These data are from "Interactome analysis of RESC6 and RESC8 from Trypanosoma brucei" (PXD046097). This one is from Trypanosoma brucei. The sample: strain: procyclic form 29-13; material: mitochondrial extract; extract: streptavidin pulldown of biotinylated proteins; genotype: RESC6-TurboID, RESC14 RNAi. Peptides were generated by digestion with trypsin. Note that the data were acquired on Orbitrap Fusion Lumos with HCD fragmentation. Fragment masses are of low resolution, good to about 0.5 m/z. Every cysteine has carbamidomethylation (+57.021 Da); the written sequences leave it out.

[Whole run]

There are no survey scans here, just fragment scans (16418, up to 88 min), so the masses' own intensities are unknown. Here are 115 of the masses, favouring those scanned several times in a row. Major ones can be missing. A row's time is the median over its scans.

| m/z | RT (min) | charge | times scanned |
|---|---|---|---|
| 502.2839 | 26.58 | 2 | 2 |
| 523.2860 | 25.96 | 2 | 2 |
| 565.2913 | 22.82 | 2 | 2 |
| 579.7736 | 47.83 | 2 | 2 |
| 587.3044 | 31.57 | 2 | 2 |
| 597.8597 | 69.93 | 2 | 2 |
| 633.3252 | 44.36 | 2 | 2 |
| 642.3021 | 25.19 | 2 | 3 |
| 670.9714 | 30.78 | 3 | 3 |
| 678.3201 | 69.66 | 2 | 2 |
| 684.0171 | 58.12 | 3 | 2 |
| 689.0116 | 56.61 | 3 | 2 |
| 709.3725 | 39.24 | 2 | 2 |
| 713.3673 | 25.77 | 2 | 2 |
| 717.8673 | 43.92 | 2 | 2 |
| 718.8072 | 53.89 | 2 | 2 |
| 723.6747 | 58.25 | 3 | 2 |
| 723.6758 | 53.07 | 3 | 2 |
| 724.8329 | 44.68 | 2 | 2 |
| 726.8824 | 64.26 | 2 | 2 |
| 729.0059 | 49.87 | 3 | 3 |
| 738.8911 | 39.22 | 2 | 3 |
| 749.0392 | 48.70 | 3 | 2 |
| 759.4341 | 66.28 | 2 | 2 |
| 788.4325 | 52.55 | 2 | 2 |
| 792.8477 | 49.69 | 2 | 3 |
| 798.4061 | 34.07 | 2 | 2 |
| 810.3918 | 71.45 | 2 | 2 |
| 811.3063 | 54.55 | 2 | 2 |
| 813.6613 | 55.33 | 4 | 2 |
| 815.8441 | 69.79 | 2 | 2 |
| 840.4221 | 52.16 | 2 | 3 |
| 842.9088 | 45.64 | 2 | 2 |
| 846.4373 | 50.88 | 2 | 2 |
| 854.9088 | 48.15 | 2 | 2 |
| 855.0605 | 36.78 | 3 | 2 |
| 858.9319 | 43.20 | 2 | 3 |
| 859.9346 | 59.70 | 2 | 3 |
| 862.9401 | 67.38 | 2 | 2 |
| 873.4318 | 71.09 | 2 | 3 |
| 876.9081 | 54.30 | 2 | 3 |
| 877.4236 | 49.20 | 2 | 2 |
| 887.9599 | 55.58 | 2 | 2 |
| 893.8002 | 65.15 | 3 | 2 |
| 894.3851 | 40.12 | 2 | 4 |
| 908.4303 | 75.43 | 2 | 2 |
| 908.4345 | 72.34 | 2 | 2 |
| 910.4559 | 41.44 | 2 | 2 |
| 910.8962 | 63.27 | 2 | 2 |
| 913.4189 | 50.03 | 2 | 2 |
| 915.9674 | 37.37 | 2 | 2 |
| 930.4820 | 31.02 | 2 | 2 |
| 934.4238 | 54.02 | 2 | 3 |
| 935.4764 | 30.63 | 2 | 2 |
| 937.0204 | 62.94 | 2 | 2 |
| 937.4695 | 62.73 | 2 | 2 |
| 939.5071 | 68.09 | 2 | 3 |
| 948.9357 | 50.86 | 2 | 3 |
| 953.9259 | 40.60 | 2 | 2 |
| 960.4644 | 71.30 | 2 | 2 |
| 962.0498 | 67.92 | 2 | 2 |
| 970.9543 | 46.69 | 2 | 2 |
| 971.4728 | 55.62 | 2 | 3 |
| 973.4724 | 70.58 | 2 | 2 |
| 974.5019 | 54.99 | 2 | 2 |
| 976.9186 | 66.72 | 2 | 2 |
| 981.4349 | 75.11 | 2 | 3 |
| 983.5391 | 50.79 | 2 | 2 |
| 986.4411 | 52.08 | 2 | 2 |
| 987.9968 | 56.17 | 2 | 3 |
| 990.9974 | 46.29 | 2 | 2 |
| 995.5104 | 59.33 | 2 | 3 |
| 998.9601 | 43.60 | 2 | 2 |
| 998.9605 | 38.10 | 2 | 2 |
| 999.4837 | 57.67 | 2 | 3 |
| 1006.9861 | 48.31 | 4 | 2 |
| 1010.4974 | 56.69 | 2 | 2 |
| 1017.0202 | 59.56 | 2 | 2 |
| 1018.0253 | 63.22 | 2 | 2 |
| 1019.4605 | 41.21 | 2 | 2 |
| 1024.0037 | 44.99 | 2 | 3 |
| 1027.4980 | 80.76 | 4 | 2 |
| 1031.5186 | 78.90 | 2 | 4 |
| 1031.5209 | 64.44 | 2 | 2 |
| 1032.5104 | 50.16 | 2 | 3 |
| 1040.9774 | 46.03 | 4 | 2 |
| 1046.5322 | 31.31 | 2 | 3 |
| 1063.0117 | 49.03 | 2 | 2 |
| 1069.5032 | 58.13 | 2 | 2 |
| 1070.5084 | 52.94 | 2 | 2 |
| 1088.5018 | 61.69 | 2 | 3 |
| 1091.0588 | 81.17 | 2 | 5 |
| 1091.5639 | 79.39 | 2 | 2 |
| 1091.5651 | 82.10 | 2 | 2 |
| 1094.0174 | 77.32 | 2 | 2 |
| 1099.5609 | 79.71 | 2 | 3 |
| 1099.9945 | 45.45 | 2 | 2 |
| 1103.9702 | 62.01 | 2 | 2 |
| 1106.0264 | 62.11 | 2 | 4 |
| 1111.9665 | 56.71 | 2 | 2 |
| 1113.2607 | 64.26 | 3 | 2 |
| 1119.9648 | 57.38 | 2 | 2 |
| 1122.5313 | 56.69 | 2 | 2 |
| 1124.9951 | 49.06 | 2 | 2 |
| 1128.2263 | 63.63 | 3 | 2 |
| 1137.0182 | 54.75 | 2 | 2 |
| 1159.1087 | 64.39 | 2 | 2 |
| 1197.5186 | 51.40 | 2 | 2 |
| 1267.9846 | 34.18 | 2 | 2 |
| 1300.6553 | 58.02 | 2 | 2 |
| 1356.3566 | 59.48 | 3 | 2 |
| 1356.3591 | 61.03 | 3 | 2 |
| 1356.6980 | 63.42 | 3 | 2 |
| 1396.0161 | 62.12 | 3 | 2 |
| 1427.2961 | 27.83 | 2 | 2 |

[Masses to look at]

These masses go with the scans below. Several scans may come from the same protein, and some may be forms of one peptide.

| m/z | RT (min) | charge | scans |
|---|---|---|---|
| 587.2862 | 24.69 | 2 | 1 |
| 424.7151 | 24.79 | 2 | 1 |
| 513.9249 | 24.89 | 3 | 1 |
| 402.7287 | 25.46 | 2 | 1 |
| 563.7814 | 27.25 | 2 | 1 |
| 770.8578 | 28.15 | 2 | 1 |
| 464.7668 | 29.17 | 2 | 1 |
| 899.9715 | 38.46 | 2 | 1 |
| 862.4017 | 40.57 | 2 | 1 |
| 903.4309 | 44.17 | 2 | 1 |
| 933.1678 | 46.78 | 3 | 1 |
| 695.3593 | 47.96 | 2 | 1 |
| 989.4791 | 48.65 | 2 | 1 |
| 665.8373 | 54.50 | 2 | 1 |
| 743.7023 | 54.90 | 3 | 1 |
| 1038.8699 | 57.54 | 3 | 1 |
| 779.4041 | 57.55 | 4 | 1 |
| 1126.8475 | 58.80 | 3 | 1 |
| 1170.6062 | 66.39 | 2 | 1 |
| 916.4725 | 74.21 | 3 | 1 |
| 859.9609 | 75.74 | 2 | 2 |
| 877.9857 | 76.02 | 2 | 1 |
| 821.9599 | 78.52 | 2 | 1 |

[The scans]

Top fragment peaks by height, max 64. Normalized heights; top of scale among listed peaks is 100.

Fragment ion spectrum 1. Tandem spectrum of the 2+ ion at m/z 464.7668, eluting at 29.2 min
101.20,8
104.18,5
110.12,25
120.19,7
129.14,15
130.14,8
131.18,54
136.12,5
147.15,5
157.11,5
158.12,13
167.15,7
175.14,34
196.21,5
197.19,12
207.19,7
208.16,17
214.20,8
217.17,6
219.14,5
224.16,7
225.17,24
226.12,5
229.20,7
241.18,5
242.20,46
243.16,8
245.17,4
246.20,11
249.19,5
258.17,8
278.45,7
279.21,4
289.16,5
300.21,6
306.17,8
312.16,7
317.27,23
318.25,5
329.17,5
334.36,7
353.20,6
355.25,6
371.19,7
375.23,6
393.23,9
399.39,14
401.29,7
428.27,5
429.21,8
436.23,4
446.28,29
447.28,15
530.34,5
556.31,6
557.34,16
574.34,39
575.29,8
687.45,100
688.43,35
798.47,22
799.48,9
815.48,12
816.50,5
Proposed sequence: LQLQEAAR (prob. 99%)
Source protein: Uncharacterized protein (Tb07.27E10.570, Q57ZG1)
Annotated peaks:
157.11  y_1-H2O
158.12  y_1-NH3
175.14  y_1
214.20  a_2
224.16  b_2-H2O
225.17  b_2-NH3
229.20  y_2-NH3
242.20  b_2
246.20  y_2
300.21  y_3-NH3
317.27  y_3
355.25  b_3
399.39  y_7-H2O++
428.27  y_4-H2O
429.21  y_4-NH3
446.28  y_4
556.31  y_5-H2O
557.34  y_5-NH3
574.34  y_5
575.29  y_5 iso1
687.45  y_6
688.43  y_6 iso1
798.47  y_7-NH3
799.48  y_7-NH3 iso1
815.48  y_7
816.50  y_7 iso1

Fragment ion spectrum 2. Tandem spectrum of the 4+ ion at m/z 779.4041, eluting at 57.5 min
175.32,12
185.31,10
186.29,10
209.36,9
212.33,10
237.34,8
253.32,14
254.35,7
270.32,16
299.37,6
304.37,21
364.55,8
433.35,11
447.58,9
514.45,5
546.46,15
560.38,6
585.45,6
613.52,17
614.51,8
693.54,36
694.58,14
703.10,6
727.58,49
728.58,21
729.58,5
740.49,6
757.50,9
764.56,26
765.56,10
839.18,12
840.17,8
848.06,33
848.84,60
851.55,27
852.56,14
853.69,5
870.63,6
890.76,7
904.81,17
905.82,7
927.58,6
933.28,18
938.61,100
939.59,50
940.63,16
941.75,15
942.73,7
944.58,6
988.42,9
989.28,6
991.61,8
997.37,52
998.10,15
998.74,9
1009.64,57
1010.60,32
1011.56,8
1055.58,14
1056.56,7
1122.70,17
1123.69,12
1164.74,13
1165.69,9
Proposed sequence: IRPFVNPNPEKGETDIGQLASSAFLEER (prob. 99%)
Source protein: NAD-specific glutamate dehydrogenase (Tb09.160.4310, Q38EX6)
Annotated peaks:
175.32  y_1
253.32  b_2-NH3
270.32  b_2
304.37  y_2
364.55  b_6++
433.35  y_3
514.45  b_4
546.46  y_4
585.45  a_5
613.52  b_5
614.51  b_5 iso1
693.54  y_5
694.58  y_5 iso1
727.58  b_6
728.58  b_6 iso1
764.56  y_6
765.56  y_6 iso1
839.18  b_15-H2O++
848.06  b_15++
851.55  y_7
852.56  y_7 iso1
904.81  b_16++
933.28  b_17++
938.61  y_8 or b_8
991.61  y_9-H2O
997.37  b_18++
1009.64  y_9
1010.60  y_9 iso1
1122.70  y_10
1123.69  y_10 iso1
1164.74  b_10
1165.69  b_10 iso1

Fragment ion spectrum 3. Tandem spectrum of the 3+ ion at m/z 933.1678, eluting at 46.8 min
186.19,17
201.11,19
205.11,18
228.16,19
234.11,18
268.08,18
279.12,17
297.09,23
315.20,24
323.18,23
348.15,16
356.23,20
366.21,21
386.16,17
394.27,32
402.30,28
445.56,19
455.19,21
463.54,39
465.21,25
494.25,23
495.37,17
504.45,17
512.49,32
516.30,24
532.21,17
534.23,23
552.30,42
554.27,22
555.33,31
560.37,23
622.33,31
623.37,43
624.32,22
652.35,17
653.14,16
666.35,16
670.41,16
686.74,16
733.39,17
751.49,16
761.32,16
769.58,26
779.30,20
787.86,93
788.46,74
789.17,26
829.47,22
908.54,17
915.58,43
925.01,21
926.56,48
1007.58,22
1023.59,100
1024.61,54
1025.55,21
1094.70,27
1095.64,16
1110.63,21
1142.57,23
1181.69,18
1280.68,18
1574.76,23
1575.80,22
Proposed sequence: VQQPAVTTTVVVPPQAASPPPSENPASK (prob. 98%)
Source protein: Uncharacterized protein (Tb07.27E10.570, Q57ZG1)
Annotated peaks:
228.16  b_2
234.11  y_2
323.18  y_6++
356.23  b_3
402.30  y_4
512.49  y_10++
516.30  y_5
623.37  b_6
624.32  b_6 iso1
787.86  y_16++
829.47  y_8
908.54  b_9-H2O or y_9-H2O
926.56  y_9 or b_9
1007.58  b_10-H2O
1023.59  y_10
1024.61  y_10 iso1
1110.63  y_11
1181.69  y_12
1574.76  y_16
1575.80  y_16 iso1

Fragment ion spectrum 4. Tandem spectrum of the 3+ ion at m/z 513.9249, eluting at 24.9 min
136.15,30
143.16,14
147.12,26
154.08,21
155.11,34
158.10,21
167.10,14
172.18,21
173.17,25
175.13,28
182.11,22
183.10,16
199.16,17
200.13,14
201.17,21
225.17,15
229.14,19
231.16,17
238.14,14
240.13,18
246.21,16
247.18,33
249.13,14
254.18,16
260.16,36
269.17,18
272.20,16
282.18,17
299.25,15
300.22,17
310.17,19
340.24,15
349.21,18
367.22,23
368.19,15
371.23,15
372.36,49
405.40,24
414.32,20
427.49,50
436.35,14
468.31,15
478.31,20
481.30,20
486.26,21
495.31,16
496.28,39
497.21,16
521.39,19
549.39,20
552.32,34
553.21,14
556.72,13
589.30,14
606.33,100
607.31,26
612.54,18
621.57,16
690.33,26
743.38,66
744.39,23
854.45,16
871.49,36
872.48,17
Proposed sequence: QAVEAAVQHGAESSR (prob. 99%)
Source protein: Uncharacterized protein (Tb07.27E10.570, Q57ZG1)
Annotated peaks:
158.10  y_1-NH3
172.18  a_2
175.13  y_1
182.11  b_2-H2O
282.18  b_3-NH3
299.25  b_3
349.21  y_3
372.36  y_7++
436.35  y_8++
478.31  y_4
481.30  b_5-H2O
496.28  b_10++
521.39  y_10++
549.39  y_5
552.32  b_6-H2O
553.21  b_6-H2O iso1
556.72  y_11++
589.30  y_6-NH3
606.33  y_6
607.31  y_6 iso1
621.57  y_12++
743.38  y_7
744.39  y_7 iso1
871.49  y_8
872.48  y_8 iso1

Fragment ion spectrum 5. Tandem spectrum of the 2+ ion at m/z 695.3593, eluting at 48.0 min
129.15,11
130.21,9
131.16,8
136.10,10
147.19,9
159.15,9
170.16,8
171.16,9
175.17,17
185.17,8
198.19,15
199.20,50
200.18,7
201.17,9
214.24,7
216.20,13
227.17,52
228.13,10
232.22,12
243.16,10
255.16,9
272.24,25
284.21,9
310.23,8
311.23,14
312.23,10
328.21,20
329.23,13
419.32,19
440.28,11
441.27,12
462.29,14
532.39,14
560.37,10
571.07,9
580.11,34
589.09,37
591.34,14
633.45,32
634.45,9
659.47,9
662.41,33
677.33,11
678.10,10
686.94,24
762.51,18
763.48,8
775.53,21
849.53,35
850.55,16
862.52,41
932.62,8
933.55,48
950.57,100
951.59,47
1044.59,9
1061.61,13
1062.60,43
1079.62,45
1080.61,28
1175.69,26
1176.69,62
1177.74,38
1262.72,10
Proposed sequence: GGVPETSETLFPR (prob. 99%)
Source protein: EF-hand domain-containing protein (Tb03.28C22.770, Q57WB1)
Annotated peaks:
175.17  y_1
214.24  b_3
255.16  y_2-NH3
272.24  y_2
311.23  b_4
419.32  y_3
440.28  b_5
532.39  y_4
589.09  y_10++
633.45  y_5
634.45  y_5 iso1
762.51  y_6
763.48  y_6 iso1
849.53  y_7
850.55  y_7 iso1
933.55  y_8-NH3
950.57  y_8
951.59  y_8 iso1
1061.61  y_9-H2O
1062.60  y_9-NH3
1079.62  y_9
1080.61  y_9 iso1
1176.69  y_10
1177.74  y_10 iso1

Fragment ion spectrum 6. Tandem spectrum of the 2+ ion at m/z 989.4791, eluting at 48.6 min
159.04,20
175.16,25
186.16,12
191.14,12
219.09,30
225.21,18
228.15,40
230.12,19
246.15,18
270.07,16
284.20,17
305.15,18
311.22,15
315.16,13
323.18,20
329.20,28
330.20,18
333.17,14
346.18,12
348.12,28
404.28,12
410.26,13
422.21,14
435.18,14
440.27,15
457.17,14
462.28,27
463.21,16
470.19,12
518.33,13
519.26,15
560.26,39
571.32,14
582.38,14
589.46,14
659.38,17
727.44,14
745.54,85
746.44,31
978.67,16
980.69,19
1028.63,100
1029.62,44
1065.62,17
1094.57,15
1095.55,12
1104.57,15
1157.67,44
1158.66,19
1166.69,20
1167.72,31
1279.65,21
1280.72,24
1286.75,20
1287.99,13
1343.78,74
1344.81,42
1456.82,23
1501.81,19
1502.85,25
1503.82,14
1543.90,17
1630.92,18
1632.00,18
Proposed sequence: M[Oxidation]AESSLGEEPSVPSVSLSR (prob. 99%)
Source protein: Uncharacterized protein (Tb07.27E10.570, Q57ZG1)
Annotated peaks:
175.16  y_1
191.14  a_2
219.09  b_2
348.12  b_3
435.18  b_4
462.28  y_4
727.44  y_7-H2O
745.54  y_7
746.44  y_7 iso1
980.69  p-H2O++
1028.63  y_10
1029.62  y_10 iso1
1157.67  y_11
1158.66  y_11 iso1
1286.75  y_12
1343.78  y_13
1344.81  y_13 iso1
1456.82  y_14
1543.90  y_15
1630.92  y_16
1632.00  y_16 iso1

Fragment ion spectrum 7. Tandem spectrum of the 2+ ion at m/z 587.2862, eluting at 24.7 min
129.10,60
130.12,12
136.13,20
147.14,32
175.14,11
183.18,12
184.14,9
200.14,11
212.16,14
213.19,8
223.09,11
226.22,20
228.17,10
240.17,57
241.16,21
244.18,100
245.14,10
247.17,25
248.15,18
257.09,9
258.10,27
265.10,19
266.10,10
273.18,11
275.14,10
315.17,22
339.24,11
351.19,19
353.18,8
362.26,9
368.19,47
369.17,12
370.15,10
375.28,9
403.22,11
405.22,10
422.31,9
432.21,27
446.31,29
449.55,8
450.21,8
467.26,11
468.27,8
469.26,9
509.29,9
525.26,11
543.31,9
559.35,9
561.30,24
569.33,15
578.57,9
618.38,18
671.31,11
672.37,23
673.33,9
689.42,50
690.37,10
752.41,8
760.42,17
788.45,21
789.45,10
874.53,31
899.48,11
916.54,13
Proposed sequence: EQQVQEGMPK (prob. 99%)
Source protein: NAD-specific glutamate dehydrogenase (Tb09.160.4310, Q38EX6)
Annotated peaks:
129.10  y_1-H2O
147.14  y_1
226.22  y_2-H2O
240.17  b_2-H2O
244.18  y_2
258.10  b_2
368.19  b_3-H2O
375.28  y_3
432.21  y_4
467.26  b_4-H2O
543.31  y_5-H2O
561.30  y_5
578.57  p-H2O++
671.31  y_6-H2O
672.37  y_6-NH3
673.33  y_6-NH3 iso1
689.42  y_6
690.37  y_6 iso1
788.45  y_7
789.45  y_7 iso1
899.48  y_8-NH3
916.54  y_8

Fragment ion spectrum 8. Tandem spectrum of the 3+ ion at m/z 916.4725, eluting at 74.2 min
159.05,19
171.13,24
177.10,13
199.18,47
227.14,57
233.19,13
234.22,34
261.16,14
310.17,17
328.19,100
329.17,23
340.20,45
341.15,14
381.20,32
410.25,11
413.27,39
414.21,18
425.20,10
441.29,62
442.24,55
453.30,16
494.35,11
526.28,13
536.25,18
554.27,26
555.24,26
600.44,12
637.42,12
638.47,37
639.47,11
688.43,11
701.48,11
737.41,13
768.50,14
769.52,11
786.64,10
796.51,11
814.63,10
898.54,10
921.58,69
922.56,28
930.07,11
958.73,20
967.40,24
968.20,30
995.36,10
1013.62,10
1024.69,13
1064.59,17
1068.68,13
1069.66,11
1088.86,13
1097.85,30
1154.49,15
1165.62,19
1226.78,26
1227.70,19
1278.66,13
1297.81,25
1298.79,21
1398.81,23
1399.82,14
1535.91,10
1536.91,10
Proposed sequence: TPEIIFLGPDEHTAGTFPSVGSLFSK (prob. 99%)
Source protein: NAD-specific glutamate dehydrogenase (Tb09.160.4310, Q38EX6)
Annotated peaks:
171.13  a_2
199.18  b_2
234.22  y_2
310.17  b_3-H2O
328.19  b_3
381.20  y_3
441.29  b_4
494.35  y_4
554.27  b_5
638.47  y_6
639.47  y_6 iso1
701.48  b_6
737.41  y_7
768.50  y_15++
796.51  b_7-H2O
814.63  b_7
921.58  y_9
922.56  y_9 iso1
930.07  y_18-H2O++
967.40  y_19++
1068.68  y_10
1069.66  y_10 iso1
1097.85  y_21++
1154.49  y_22++
1226.78  y_12
1227.70  y_12 iso1
1297.81  y_13
1298.79  y_13 iso1
1398.81  y_14
1399.82  y_14 iso1
1535.91  y_15
1536.91  y_15 iso1

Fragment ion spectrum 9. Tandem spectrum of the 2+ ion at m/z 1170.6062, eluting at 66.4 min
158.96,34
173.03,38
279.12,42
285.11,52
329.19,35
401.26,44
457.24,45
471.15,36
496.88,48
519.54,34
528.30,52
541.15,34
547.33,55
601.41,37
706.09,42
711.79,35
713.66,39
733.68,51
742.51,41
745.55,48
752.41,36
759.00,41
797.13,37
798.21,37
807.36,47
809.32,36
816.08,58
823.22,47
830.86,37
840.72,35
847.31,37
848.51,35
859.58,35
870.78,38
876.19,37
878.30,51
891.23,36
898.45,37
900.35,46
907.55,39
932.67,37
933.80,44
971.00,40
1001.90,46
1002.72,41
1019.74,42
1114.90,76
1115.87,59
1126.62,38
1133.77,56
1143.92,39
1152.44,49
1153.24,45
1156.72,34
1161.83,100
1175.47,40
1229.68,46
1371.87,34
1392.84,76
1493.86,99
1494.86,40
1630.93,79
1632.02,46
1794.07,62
Proposed sequence: AAAAYVYHTYNLGQLTSDLLR (prob. 90%)
Source protein: Uncharacterized protein (Tb07.27E10.570, Q57ZG1)
Annotated peaks:
285.11  b_4
401.26  y_3
547.33  b_6
816.08  y_14++
847.31  b_8
1161.83  p-H2O++
1229.68  y_11
1392.84  y_12
1493.86  y_13
1494.86  y_13 iso1
1630.93  y_14
1632.02  y_14 iso1
1794.07  y_15

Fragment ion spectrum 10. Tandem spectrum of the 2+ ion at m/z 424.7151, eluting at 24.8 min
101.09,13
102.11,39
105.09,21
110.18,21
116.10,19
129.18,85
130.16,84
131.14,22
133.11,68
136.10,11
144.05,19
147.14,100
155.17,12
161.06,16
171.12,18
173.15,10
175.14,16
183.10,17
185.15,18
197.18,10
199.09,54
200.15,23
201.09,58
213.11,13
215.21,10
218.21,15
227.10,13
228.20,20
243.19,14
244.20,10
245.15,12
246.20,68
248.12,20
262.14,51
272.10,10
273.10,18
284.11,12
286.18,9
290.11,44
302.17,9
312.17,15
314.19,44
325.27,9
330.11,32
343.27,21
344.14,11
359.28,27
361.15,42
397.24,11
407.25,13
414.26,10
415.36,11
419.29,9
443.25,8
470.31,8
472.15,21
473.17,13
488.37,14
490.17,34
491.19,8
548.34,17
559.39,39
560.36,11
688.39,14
Proposed sequence: CEAEIVK (prob. 99%)
Source protein: NAD-specific glutamate dehydrogenase (Tb09.160.4310, Q38EX6)
Annotated peaks:
129.18  y_1-H2O
133.11  a_1
147.14  y_1
228.20  y_2-H2O
246.20  y_2
262.14  a_2
272.10  b_2-H2O
290.11  b_2
359.28  y_3
361.15  b_3
470.31  y_4-H2O
472.15  b_4-H2O
488.37  y_4
490.17  b_4
491.19  b_4 iso1
559.39  y_5
560.36  y_5 iso1
688.39  y_6

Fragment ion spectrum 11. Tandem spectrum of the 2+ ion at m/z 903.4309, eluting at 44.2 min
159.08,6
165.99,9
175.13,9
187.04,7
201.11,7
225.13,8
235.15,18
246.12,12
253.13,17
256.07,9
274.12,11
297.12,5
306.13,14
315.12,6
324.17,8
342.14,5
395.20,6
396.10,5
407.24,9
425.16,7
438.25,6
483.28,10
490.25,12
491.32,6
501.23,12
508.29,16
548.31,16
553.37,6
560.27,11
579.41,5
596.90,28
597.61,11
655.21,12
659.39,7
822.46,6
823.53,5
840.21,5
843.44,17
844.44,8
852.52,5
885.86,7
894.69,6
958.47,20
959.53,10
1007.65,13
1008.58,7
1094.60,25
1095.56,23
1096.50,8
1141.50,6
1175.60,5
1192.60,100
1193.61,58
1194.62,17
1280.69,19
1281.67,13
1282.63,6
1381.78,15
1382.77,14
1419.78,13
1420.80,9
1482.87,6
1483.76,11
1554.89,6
Proposed sequence: DASLGGIPHDTYAMTTR (prob. 99%)
Source protein: NAD-specific glutamate dehydrogenase (Tb09.160.4310, Q38EX6)
Annotated peaks:
159.08  a_2
175.13  y_1
187.04  b_2
246.12  a_3
256.07  b_3-H2O
274.12  b_3
483.28  b_6-H2O
490.25  y_4-H2O
501.23  b_6
508.29  y_4
548.31  y_9++
579.41  y_5
596.90  y_10++
843.44  y_7
844.44  y_7 iso1
894.69  p-H2O++
958.47  y_8
959.53  y_8 iso1
1095.56  y_9
1096.50  y_9 iso1
1175.60  y_10-NH3
1192.60  y_10
1193.61  y_10 iso1
1280.69  b_13-H2O
1281.67  b_13-H2O iso1
1419.78  y_13
1420.80  y_13 iso1

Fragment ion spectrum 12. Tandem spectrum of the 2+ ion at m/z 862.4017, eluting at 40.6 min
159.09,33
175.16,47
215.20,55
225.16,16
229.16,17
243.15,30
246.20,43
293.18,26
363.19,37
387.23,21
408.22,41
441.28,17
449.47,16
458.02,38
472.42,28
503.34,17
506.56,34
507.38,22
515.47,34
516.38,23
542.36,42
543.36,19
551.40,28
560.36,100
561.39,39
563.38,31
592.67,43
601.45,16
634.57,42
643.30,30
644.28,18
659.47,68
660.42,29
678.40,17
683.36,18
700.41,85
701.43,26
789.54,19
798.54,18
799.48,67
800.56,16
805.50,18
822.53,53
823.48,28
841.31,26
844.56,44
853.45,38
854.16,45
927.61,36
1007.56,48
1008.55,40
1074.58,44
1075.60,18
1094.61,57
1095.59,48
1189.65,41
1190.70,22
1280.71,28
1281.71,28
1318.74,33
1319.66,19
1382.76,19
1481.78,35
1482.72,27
Proposed sequence: EIYEDFQVGTTHER (prob. 99%)
Source protein: NAD-specific glutamate dehydrogenase (Tb09.160.4310, Q38EX6)
Annotated peaks:
175.16  y_1
215.20  a_2
225.16  b_2-H2O
243.15  b_2
441.28  y_3
542.36  y_4
543.36  y_4 iso1
643.30  y_5
683.36  y_6-NH3
700.41  y_6
701.43  y_6 iso1
799.48  y_7
800.56  y_7 iso1
853.45  p-H2O++
927.61  y_8
1074.58  y_9
1075.60  y_9 iso1
1189.65  y_10
1190.70  y_10 iso1
1318.74  y_11
1319.66  y_11 iso1
1481.78  y_12
1482.72  y_12 iso1

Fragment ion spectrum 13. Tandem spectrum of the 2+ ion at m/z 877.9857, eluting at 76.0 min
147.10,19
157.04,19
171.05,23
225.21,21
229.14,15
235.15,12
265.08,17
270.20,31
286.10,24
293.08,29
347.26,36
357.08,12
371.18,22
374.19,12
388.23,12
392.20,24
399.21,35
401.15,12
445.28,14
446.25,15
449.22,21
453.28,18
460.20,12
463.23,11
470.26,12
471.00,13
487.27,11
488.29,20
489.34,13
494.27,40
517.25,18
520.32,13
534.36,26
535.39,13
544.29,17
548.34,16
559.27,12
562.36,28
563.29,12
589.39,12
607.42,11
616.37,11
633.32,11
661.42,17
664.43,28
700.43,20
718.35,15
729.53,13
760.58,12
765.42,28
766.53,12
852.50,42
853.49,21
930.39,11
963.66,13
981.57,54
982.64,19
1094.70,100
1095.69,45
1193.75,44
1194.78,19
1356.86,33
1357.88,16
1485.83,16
Proposed sequence: LGVEYVIESTGLFTVK (prob. 99%)
Source protein: Glyceraldehyde-3-phosphate dehydrogenase, glycosomal (P22512)
Annotated peaks:
147.10  y_1
171.05  b_2
229.14  y_2-NH3
270.20  b_3
347.26  y_3
371.18  a_4
399.21  b_4
494.27  y_4
534.36  a_5
544.29  b_5-H2O
562.36  b_5
563.29  b_5 iso1
589.39  y_5-H2O
607.42  y_5
633.32  a_6
661.42  b_6
664.43  y_6
765.42  y_7
766.53  y_7 iso1
852.50  y_8
853.49  y_8 iso1
981.57  y_9
982.64  y_9 iso1
1094.70  y_10
1095.69  y_10 iso1
1193.75  y_11
1194.78  y_11 iso1
1356.86  y_12
1357.88  y_12 iso1
1485.83  y_13

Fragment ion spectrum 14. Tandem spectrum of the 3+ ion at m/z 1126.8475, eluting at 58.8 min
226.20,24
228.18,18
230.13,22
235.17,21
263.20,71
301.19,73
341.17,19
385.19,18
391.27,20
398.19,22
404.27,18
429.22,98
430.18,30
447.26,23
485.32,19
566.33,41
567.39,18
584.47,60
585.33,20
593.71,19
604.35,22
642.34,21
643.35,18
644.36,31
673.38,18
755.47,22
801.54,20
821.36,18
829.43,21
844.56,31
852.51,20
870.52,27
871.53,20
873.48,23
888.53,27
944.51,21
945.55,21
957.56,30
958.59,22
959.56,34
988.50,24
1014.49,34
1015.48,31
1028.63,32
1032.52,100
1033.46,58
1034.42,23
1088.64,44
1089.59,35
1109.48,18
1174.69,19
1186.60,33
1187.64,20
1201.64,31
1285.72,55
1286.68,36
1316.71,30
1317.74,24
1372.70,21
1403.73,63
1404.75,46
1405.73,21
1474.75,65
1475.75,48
Proposed sequence: YHQPSSTSGSPGVSTSDTQASDIEDFIHPSPF (prob. 99%)
Source protein: Uncharacterized protein (Tb07.27E10.570, Q57ZG1)
Annotated peaks:
263.20  y_2
301.19  b_2
429.22  b_3
430.18  b_3 iso1
447.26  y_4
584.47  y_5
585.33  y_5 iso1
801.54  b_7
829.43  b_17-H2O++
844.56  y_7
852.51  y_15++
870.52  b_8-H2O
888.53  b_8
959.56  y_8
988.50  b_20++
1014.49  b_10-H2O
1032.52  b_10
1033.46  b_10 iso1
1088.64  y_9
1186.60  b_12
1187.64  b_12 iso1
1201.64  y_10
1285.72  b_13
1286.68  b_13 iso1
1316.71  y_11
1317.74  y_11 iso1
1372.70  b_14
1403.73  y_12
1404.75  y_12 iso1
1474.75  y_13

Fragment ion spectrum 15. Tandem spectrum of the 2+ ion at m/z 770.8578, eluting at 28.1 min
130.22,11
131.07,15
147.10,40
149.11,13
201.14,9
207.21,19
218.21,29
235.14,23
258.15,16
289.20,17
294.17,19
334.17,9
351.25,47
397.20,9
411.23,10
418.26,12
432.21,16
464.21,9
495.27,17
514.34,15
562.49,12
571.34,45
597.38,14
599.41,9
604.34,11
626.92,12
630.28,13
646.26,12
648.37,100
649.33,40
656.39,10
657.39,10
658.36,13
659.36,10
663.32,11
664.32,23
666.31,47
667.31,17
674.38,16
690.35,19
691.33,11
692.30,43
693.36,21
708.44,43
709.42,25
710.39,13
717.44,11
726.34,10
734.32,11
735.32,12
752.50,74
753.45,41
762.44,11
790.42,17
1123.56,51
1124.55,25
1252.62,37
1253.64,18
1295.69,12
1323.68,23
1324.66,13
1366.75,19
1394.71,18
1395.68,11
Proposed sequence: SFVNRGESMDEAAK (prob. 99%)
Source protein: Uncharacterized protein (Tb07.27E10.570, Q57ZG1)
Annotated peaks:
130.22  y_1-NH3
147.10  y_1
201.14  y_2-NH3
207.21  a_2
218.21  y_2
235.14  b_2
289.20  y_3
334.17  b_3
418.26  y_4
562.49  b_10++
604.34  b_5
626.92  b_11++
664.32  y_6
734.32  y_7-NH3
790.42  b_7
1123.56  b_10
1124.55  b_10 iso1
1252.62  b_11
1253.64  b_11 iso1
1323.68  b_12
1324.66  b_12 iso1
1394.71  b_13
1395.68  b_13 iso1

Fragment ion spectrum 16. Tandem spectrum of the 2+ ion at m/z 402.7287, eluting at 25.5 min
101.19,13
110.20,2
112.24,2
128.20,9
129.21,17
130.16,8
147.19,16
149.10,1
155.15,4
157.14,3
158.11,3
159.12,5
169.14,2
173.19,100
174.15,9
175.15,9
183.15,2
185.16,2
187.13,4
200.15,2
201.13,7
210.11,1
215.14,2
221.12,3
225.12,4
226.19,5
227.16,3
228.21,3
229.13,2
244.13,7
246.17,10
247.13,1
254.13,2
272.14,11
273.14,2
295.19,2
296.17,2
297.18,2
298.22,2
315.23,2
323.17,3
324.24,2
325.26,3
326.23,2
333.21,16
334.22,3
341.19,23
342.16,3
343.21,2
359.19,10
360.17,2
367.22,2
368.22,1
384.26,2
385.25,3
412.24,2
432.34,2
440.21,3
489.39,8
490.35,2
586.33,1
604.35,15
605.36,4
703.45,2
Proposed sequence: TVDGVSVK (prob. 99%)
Source protein: Glyceraldehyde-3-phosphate dehydrogenase, glycosomal (P22512)
Annotated peaks:
129.21  y_1-H2O
147.19  y_1
173.19  a_2
183.15  b_2-H2O
201.13  b_2
246.17  y_2
333.21  y_3
489.39  y_5
490.35  y_5 iso1
604.35  y_6
605.36  y_6 iso1

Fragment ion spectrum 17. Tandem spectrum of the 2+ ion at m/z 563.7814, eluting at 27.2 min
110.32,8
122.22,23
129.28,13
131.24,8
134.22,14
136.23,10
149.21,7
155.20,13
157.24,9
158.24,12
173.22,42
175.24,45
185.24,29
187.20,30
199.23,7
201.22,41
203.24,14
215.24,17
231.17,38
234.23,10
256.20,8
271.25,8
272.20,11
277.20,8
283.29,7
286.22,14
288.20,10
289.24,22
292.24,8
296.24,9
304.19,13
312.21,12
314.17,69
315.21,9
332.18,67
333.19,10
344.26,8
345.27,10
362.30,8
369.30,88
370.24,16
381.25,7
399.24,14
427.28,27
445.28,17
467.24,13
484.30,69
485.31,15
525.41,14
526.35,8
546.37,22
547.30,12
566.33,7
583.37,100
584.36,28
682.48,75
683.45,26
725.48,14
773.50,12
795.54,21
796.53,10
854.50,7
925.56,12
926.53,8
Proposed sequence: DDTLVVN[Deamidated]GHR (prob. 95%)
Source protein: Glyceraldehyde-3-phosphate dehydrogenase, glycosomal (P22512)
Annotated peaks:
157.24  y_1-H2O
175.24  y_1
203.24  a_2
231.17  b_2
292.24  y_5++
304.19  a_3
312.21  y_2
314.17  b_3-H2O
332.18  b_3
369.30  y_3
370.24  y_3 iso1
427.28  b_4-H2O
445.28  b_4
467.24  y_4-NH3
484.30  y_4
485.31  y_4 iso1
566.33  y_5-NH3
583.37  y_5
584.36  y_5 iso1
682.48  y_6
683.45  y_6 iso1
795.54  y_7
796.53  y_7 iso1

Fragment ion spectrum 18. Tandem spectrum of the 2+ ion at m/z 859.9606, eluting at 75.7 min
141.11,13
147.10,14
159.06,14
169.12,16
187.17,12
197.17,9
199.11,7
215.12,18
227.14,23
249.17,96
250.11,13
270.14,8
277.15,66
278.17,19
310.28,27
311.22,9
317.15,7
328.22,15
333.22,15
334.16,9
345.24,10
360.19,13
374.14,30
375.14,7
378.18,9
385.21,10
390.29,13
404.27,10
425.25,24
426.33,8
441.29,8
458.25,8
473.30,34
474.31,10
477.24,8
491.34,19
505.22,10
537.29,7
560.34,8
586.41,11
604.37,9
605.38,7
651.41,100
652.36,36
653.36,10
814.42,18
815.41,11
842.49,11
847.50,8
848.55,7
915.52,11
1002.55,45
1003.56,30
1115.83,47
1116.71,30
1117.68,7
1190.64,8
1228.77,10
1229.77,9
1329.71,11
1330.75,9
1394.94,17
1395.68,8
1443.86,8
Proposed sequence: YILTLISTYPEFMK (prob. 99%)
Source protein: NAD-specific glutamate dehydrogenase (Tb09.160.4310, Q38EX6)
Annotated peaks:
147.10  y_1
249.17  a_2
277.15  b_2
278.17  y_2
390.29  b_3
425.25  y_3
426.33  y_3 iso1
458.25  y_7++
473.30  b_4-H2O
474.31  b_4-H2O iso1
491.34  b_4
537.29  y_4-NH3
586.41  b_5-H2O
604.37  b_5
651.41  y_5
652.36  y_5 iso1
814.42  y_6
815.41  y_6 iso1
915.52  y_7
1002.55  y_8
1003.56  y_8 iso1
1115.83  y_9
1116.71  y_9 iso1
1228.77  y_10
1229.77  y_10 iso1
1329.71  y_11
1330.75  y_11 iso1

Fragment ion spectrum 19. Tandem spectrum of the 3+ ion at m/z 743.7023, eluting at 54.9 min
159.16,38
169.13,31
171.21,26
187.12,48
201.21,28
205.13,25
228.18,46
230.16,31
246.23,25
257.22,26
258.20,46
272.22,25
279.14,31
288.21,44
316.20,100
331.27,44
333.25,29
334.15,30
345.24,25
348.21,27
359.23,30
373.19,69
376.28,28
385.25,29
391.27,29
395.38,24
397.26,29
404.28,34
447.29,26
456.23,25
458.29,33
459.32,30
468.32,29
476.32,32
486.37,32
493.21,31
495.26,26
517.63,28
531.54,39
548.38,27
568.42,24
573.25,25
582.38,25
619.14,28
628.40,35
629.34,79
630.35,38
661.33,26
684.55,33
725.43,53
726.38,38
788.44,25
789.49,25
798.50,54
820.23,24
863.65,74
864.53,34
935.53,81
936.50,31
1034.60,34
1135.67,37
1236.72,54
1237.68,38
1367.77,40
Proposed sequence: EGFGISTGLMTTVHSYTATQK (prob. 99%)
Source protein: Glyceraldehyde-3-phosphate dehydrogenase, glycosomal (P22512)
Annotated peaks:
159.16  a_2
169.13  b_2-H2O
187.12  b_2
257.22  y_2-H2O
316.20  b_3-H2O
334.15  b_3
359.23  y_3-NH3
373.19  b_4-H2O
376.28  y_3
391.27  b_4
447.29  y_4
468.32  y_8++
548.38  y_5
568.42  y_10++
573.25  b_6-H2O
619.14  y_11++
684.55  y_12++
798.50  y_7
820.23  y_15++
863.65  y_16++
935.53  y_8
936.50  y_8 iso1
1034.60  y_9
1135.67  y_10
1236.72  y_11
1237.68  y_11 iso1
1367.77  y_12

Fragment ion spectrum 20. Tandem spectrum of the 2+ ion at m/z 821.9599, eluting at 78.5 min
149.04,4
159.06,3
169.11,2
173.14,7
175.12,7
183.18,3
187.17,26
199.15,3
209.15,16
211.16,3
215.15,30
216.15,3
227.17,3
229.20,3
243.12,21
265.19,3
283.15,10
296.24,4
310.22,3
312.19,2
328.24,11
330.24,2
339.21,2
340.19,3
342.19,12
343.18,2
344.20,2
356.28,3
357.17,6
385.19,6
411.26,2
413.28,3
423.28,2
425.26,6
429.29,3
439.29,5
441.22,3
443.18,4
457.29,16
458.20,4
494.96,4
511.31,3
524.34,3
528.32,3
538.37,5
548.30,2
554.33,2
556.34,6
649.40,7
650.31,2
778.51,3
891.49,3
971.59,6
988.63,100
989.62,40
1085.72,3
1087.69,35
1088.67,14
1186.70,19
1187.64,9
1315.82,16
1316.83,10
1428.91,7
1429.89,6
Proposed sequence: TLLEVVPLETLMER (prob. 99%)
Source protein: NAD-specific glutamate dehydrogenase (Tb09.160.4310, Q38EX6)
Annotated peaks:
175.12  y_1
187.17  a_2
215.15  b_2
310.22  b_3-H2O
328.24  b_3
429.29  a_4
439.29  b_4-H2O
457.29  b_4
458.20  b_4 iso1
494.96  y_8++
528.32  a_5
538.37  b_5-H2O
548.30  y_4
556.34  b_5
649.40  y_5
650.31  y_5 iso1
778.51  y_6
891.49  y_7
971.59  y_8-NH3
988.63  y_8
989.62  y_8 iso1
1087.69  y_9
1088.67  y_9 iso1
1186.70  y_10
1187.64  y_10 iso1
1315.82  y_11
1316.83  y_11 iso1
1428.91  y_12
1429.89  y_12 iso1

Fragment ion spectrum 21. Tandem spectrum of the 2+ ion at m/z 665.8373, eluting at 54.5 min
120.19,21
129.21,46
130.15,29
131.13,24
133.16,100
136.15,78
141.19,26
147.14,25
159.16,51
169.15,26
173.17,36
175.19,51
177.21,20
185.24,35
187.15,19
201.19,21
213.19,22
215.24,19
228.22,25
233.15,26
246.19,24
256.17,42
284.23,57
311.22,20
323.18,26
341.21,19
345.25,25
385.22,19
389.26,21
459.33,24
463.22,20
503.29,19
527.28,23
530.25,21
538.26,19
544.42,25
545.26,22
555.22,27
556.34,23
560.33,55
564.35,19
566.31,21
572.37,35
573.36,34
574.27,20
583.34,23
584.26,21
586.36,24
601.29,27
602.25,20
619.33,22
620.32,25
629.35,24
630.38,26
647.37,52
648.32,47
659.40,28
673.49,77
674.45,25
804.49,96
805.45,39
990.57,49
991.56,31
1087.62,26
Proposed sequence: GADPWMTLNVAR (prob. 99%)
Source protein: Uncharacterized protein (Tb07.27E10.570, Q57ZG1)
Annotated peaks:
129.21  b_2
159.16  imm(W)
175.19  y_1
228.22  y_2-H2O
246.19  y_2
323.18  b_4-H2O
341.21  b_4
345.25  y_3
459.33  y_4
527.28  b_5
544.42  y_9++
572.37  y_5
673.49  y_6
674.45  y_6 iso1
804.49  y_7
805.45  y_7 iso1
990.57  y_8
991.56  y_8 iso1
1087.62  y_9

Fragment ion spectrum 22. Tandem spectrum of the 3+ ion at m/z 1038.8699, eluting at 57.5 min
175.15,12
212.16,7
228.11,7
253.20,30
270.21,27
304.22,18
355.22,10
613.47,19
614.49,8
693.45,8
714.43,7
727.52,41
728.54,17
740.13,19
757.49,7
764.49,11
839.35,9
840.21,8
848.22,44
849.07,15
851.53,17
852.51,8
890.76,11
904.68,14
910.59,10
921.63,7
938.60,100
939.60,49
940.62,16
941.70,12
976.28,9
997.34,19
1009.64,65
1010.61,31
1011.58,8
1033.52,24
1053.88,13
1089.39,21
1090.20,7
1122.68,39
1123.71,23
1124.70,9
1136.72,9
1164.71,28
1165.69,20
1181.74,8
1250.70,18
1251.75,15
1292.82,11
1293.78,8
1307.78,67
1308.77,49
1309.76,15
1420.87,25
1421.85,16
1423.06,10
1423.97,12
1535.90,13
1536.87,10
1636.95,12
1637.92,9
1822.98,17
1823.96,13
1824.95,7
Same neutral mass as scan 2, at another charge and at about the same time. Shared peaks include that scan's b_18++, y_1, y_2, y_5, y_6, y_7, y_9 and y_10.
Proposed sequence: IRPFVNPNPEKGETDIGQLASSAFLEER (prob. 99%)
Source protein: NAD-specific glutamate dehydrogenase (Tb09.160.4310, Q38EX6)
Annotated peaks:
175.15  y_1
253.20  b_2-NH3
270.21  b_2
304.22  y_2
613.47  b_5
614.49  b_5 iso1
693.45  y_5
727.52  b_6
728.54  b_6 iso1
740.13  b_13++
764.49  y_6
848.22  b_15++
851.53  y_7
852.51  y_7 iso1
904.68  b_16++
910.59  a_8
921.63  b_8-NH3
938.60  b_8 or y_8
976.28  y_18++
997.34  b_18++
1009.64  y_9
1010.61  y_9 iso1
1053.88  b_19++
1089.39  b_20++ or y_20++
1122.68  y_10
1123.71  y_10 iso1
1136.72  a_10
1164.71  b_10
1165.69  b_10 iso1
1250.70  y_11
1292.82  b_11
1293.78  b_11 iso1
1307.78  y_12
1308.77  y_12 iso1
1420.87  y_13
1421.85  y_13 iso1
1535.90  y_14
1536.87  y_14 iso1
1636.95  y_15
1637.92  y_15 iso1
1822.98  y_17
1823.96  y_17 iso1

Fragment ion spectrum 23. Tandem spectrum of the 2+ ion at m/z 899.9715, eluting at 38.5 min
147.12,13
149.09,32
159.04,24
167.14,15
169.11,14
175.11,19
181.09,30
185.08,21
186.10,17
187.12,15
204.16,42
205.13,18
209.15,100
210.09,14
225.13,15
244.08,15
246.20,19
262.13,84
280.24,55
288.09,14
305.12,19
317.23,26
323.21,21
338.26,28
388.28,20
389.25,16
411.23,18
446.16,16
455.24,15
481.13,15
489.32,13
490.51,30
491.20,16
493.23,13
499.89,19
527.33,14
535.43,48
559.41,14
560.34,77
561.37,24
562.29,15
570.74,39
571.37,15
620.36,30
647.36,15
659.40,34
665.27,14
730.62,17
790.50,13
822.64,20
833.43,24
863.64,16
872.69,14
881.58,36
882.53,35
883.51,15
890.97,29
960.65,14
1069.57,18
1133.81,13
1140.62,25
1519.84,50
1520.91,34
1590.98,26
Proposed sequence: HAAPSTTSSSAAAVATALGK (prob. 99%)
Source protein: Uncharacterized protein (Tb07.27E10.570, Q57ZG1)
Annotated peaks:
147.12  y_1
181.09  a_2
204.16  y_2
209.15  b_2
262.13  b_3-H2O
280.24  b_3
317.23  y_3
388.28  y_4
446.16  b_5-H2O
489.32  y_5
499.89  b_11++
535.43  b_12++
560.34  y_6
561.37  y_6 iso1
570.74  b_13++
620.36  b_14++
659.40  y_7
730.62  y_8
872.69  y_10
890.97  p-H2O++
1069.57  b_12
1140.62  b_13
1519.84  y_17
1520.91  y_17 iso1
1590.98  y_18

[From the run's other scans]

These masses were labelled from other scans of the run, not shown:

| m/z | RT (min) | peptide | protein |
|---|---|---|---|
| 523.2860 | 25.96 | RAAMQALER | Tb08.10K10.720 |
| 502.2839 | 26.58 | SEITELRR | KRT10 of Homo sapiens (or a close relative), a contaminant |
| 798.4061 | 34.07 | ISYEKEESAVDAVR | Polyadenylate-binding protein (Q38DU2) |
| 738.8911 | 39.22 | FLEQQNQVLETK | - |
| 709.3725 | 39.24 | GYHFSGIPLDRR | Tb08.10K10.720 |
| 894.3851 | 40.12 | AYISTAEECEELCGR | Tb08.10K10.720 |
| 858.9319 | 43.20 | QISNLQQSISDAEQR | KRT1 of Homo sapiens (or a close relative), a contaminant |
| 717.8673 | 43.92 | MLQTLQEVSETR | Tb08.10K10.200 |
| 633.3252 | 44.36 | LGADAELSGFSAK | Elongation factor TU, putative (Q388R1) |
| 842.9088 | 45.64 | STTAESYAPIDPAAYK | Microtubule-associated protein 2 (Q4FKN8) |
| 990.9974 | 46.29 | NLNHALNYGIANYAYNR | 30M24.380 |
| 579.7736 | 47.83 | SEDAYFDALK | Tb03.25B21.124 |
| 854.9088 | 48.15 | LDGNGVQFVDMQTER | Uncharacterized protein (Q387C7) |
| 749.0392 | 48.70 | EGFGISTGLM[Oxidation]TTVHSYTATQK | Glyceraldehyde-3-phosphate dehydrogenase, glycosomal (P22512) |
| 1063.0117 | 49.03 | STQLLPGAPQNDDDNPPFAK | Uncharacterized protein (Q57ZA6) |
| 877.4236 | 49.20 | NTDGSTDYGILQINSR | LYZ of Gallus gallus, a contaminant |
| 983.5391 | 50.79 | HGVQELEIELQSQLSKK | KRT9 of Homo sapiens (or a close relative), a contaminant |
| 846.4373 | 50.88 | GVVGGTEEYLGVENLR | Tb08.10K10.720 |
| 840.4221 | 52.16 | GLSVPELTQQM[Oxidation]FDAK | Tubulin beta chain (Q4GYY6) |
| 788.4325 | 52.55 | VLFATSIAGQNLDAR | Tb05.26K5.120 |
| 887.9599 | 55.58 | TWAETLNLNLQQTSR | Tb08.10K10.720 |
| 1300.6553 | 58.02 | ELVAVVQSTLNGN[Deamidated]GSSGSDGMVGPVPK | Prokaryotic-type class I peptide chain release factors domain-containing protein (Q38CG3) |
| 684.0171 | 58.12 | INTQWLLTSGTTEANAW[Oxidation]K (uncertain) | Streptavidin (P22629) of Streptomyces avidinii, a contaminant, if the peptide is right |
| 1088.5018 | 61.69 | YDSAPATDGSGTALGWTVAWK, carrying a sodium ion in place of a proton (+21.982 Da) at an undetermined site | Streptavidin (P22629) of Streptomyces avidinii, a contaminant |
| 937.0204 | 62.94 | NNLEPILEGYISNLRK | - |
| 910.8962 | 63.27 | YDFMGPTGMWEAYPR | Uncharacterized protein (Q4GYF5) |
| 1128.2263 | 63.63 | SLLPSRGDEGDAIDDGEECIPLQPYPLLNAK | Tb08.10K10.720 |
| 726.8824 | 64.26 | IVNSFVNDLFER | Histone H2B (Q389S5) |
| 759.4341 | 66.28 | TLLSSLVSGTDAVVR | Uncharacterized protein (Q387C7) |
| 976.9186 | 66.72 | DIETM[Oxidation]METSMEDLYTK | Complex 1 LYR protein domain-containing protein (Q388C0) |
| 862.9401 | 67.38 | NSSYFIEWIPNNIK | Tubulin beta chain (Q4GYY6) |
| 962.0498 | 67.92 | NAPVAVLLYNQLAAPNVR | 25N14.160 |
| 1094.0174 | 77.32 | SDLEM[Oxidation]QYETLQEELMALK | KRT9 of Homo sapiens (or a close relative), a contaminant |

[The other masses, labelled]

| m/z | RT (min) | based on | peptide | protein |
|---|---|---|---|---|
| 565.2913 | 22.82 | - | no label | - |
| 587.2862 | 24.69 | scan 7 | EQQVQEGMPK | NAD-specific glutamate dehydrogenase (Q38EX6) |
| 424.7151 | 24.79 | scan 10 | CEAEIVK | NAD-specific glutamate dehydrogenase (Q38EX6) |
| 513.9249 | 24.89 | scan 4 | QAVEAAVQHGAESSR | Tb07.27E10.570 |
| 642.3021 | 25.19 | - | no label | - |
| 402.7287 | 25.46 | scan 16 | TVDGVSVK | Glyceraldehyde-3-phosphate dehydrogenase, glycosomal (P22512) |
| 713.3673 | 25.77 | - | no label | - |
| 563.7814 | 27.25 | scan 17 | DDTLVVN[Deamidated]GHR | Glyceraldehyde-3-phosphate dehydrogenase, glycosomal (P22512) |
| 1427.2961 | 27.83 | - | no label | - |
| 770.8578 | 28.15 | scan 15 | SFVNRGESMDEAAK | Tb07.27E10.570 |
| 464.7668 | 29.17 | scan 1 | LQLQEAAR | Tb07.27E10.570 |
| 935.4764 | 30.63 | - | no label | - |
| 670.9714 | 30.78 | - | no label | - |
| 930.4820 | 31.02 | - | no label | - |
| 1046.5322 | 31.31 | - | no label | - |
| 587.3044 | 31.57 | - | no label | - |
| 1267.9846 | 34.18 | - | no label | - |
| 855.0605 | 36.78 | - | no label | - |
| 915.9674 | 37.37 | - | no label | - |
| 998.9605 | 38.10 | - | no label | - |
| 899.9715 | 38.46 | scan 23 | HAAPSTTSSSAAAVATALGK | Tb07.27E10.570 |
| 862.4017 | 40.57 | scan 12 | EIYEDFQVGTTHER | NAD-specific glutamate dehydrogenase (Q38EX6) |
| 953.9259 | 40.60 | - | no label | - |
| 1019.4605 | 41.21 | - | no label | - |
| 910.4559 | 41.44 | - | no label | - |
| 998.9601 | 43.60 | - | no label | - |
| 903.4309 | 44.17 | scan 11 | DASLGGIPHDTYAMTTR | NAD-specific glutamate dehydrogenase (Q38EX6) |
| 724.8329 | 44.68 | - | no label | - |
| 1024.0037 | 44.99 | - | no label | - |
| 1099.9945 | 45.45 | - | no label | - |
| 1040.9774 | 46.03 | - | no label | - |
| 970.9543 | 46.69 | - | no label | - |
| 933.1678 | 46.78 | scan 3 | VQQPAVTTTVVVPPQAASPPPSENPASK | Tb07.27E10.570 |
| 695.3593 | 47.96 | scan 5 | GGVPETSETLFPR | Tb03.28C22.770 |
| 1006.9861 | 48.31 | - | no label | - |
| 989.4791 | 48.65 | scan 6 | M[Oxidation]AESSLGEEPSVPSVSLSR | Tb07.27E10.570 |
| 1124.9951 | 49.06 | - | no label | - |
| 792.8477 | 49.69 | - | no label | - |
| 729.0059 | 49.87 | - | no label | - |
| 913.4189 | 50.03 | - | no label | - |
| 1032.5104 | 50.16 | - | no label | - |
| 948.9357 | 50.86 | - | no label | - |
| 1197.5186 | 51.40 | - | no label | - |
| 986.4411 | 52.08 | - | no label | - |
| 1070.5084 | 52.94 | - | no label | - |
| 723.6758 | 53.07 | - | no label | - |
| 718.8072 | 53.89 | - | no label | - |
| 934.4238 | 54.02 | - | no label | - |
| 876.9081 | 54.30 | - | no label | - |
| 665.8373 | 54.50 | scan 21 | GADPWMTLNVAR | Tb07.27E10.570 |
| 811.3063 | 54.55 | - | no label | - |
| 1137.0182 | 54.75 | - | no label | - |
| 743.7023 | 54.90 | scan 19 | EGFGISTGLMTTVHSYTATQK | Glyceraldehyde-3-phosphate dehydrogenase, glycosomal (P22512) |
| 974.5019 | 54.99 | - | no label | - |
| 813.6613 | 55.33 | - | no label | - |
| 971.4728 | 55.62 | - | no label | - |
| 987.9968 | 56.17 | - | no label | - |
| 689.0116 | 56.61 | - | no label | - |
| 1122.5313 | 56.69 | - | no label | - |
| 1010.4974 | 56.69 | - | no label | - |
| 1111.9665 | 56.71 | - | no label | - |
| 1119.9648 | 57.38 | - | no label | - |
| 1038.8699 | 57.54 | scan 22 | IRPFVNPNPEKGETDIGQLASSAFLEER | NAD-specific glutamate dehydrogenase (Q38EX6) |
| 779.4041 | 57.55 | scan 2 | IRPFVNPNPEKGETDIGQLASSAFLEER | NAD-specific glutamate dehydrogenase (Q38EX6) |
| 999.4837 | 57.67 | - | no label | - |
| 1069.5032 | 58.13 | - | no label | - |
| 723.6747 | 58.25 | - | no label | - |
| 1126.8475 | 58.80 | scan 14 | YHQPSSTSGSPGVSTSDTQASDIEDFIHPSPF | Tb07.27E10.570 |
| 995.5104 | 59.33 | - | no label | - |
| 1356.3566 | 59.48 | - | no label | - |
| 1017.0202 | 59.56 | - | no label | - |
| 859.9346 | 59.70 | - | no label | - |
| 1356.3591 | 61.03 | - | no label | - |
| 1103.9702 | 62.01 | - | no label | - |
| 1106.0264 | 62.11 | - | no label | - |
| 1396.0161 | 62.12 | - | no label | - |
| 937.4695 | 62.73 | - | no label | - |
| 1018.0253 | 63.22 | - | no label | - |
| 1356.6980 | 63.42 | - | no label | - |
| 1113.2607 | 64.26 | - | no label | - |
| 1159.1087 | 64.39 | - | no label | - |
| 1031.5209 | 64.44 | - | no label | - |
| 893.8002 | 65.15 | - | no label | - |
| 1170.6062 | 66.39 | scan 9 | AAAAYVYHTYNLGQLTSDLLR | Tb07.27E10.570 |
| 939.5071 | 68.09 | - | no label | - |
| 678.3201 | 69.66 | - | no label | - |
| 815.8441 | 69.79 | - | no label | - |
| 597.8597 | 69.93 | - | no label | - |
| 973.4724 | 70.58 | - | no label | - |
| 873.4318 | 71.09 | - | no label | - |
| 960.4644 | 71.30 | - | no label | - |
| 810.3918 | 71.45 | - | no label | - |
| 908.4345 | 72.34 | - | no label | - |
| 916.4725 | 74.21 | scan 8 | TPEIIFLGPDEHTAGTFPSVGSLFSK | NAD-specific glutamate dehydrogenase (Q38EX6) |
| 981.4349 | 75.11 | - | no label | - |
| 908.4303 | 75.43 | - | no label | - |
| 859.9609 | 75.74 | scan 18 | YILTLISTYPEFMK | NAD-specific glutamate dehydrogenase (Q38EX6) |
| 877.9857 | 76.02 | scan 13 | LGVEYVIESTGLFTVK | Glyceraldehyde-3-phosphate dehydrogenase, glycosomal (P22512) |
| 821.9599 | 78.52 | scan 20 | TLLEVVPLETLMER | NAD-specific glutamate dehydrogenase (Q38EX6) |
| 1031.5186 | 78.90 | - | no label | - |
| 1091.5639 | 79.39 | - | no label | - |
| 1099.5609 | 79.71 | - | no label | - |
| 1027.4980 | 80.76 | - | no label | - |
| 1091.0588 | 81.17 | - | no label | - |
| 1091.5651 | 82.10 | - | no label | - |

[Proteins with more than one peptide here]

- Scans 1, 3, 4, 6, 9, 14, 15, 21 and 23: 9 peptides of Uncharacterized protein (Tb07.27E10.570, Q57ZG1). These scans cover residues 9-28, 283-296, 445-476, 558-569, 837-844, 1105-1119, 1489-1509, 1850-1868 and 1928-1955 of its 2068 residues.
- Scans 2, 7, 8, 10, 11, 12, 18, 20 and 22: 8 peptides of NAD-specific glutamate dehydrogenase (Tb09.160.4310, Q38EX6). These scans cover residues 30-36, 155-182, 357-384, 563-588, 603-619, 883-892 and 933-946 of its 992 residues.
- Scans 13, 16, 17 and 19: 4 peptides of Glyceraldehyde-3-phosphate dehydrogenase, glycosomal (P22512). These scans cover residues 75-84, 102-117 and 181-209 of its 359 residues.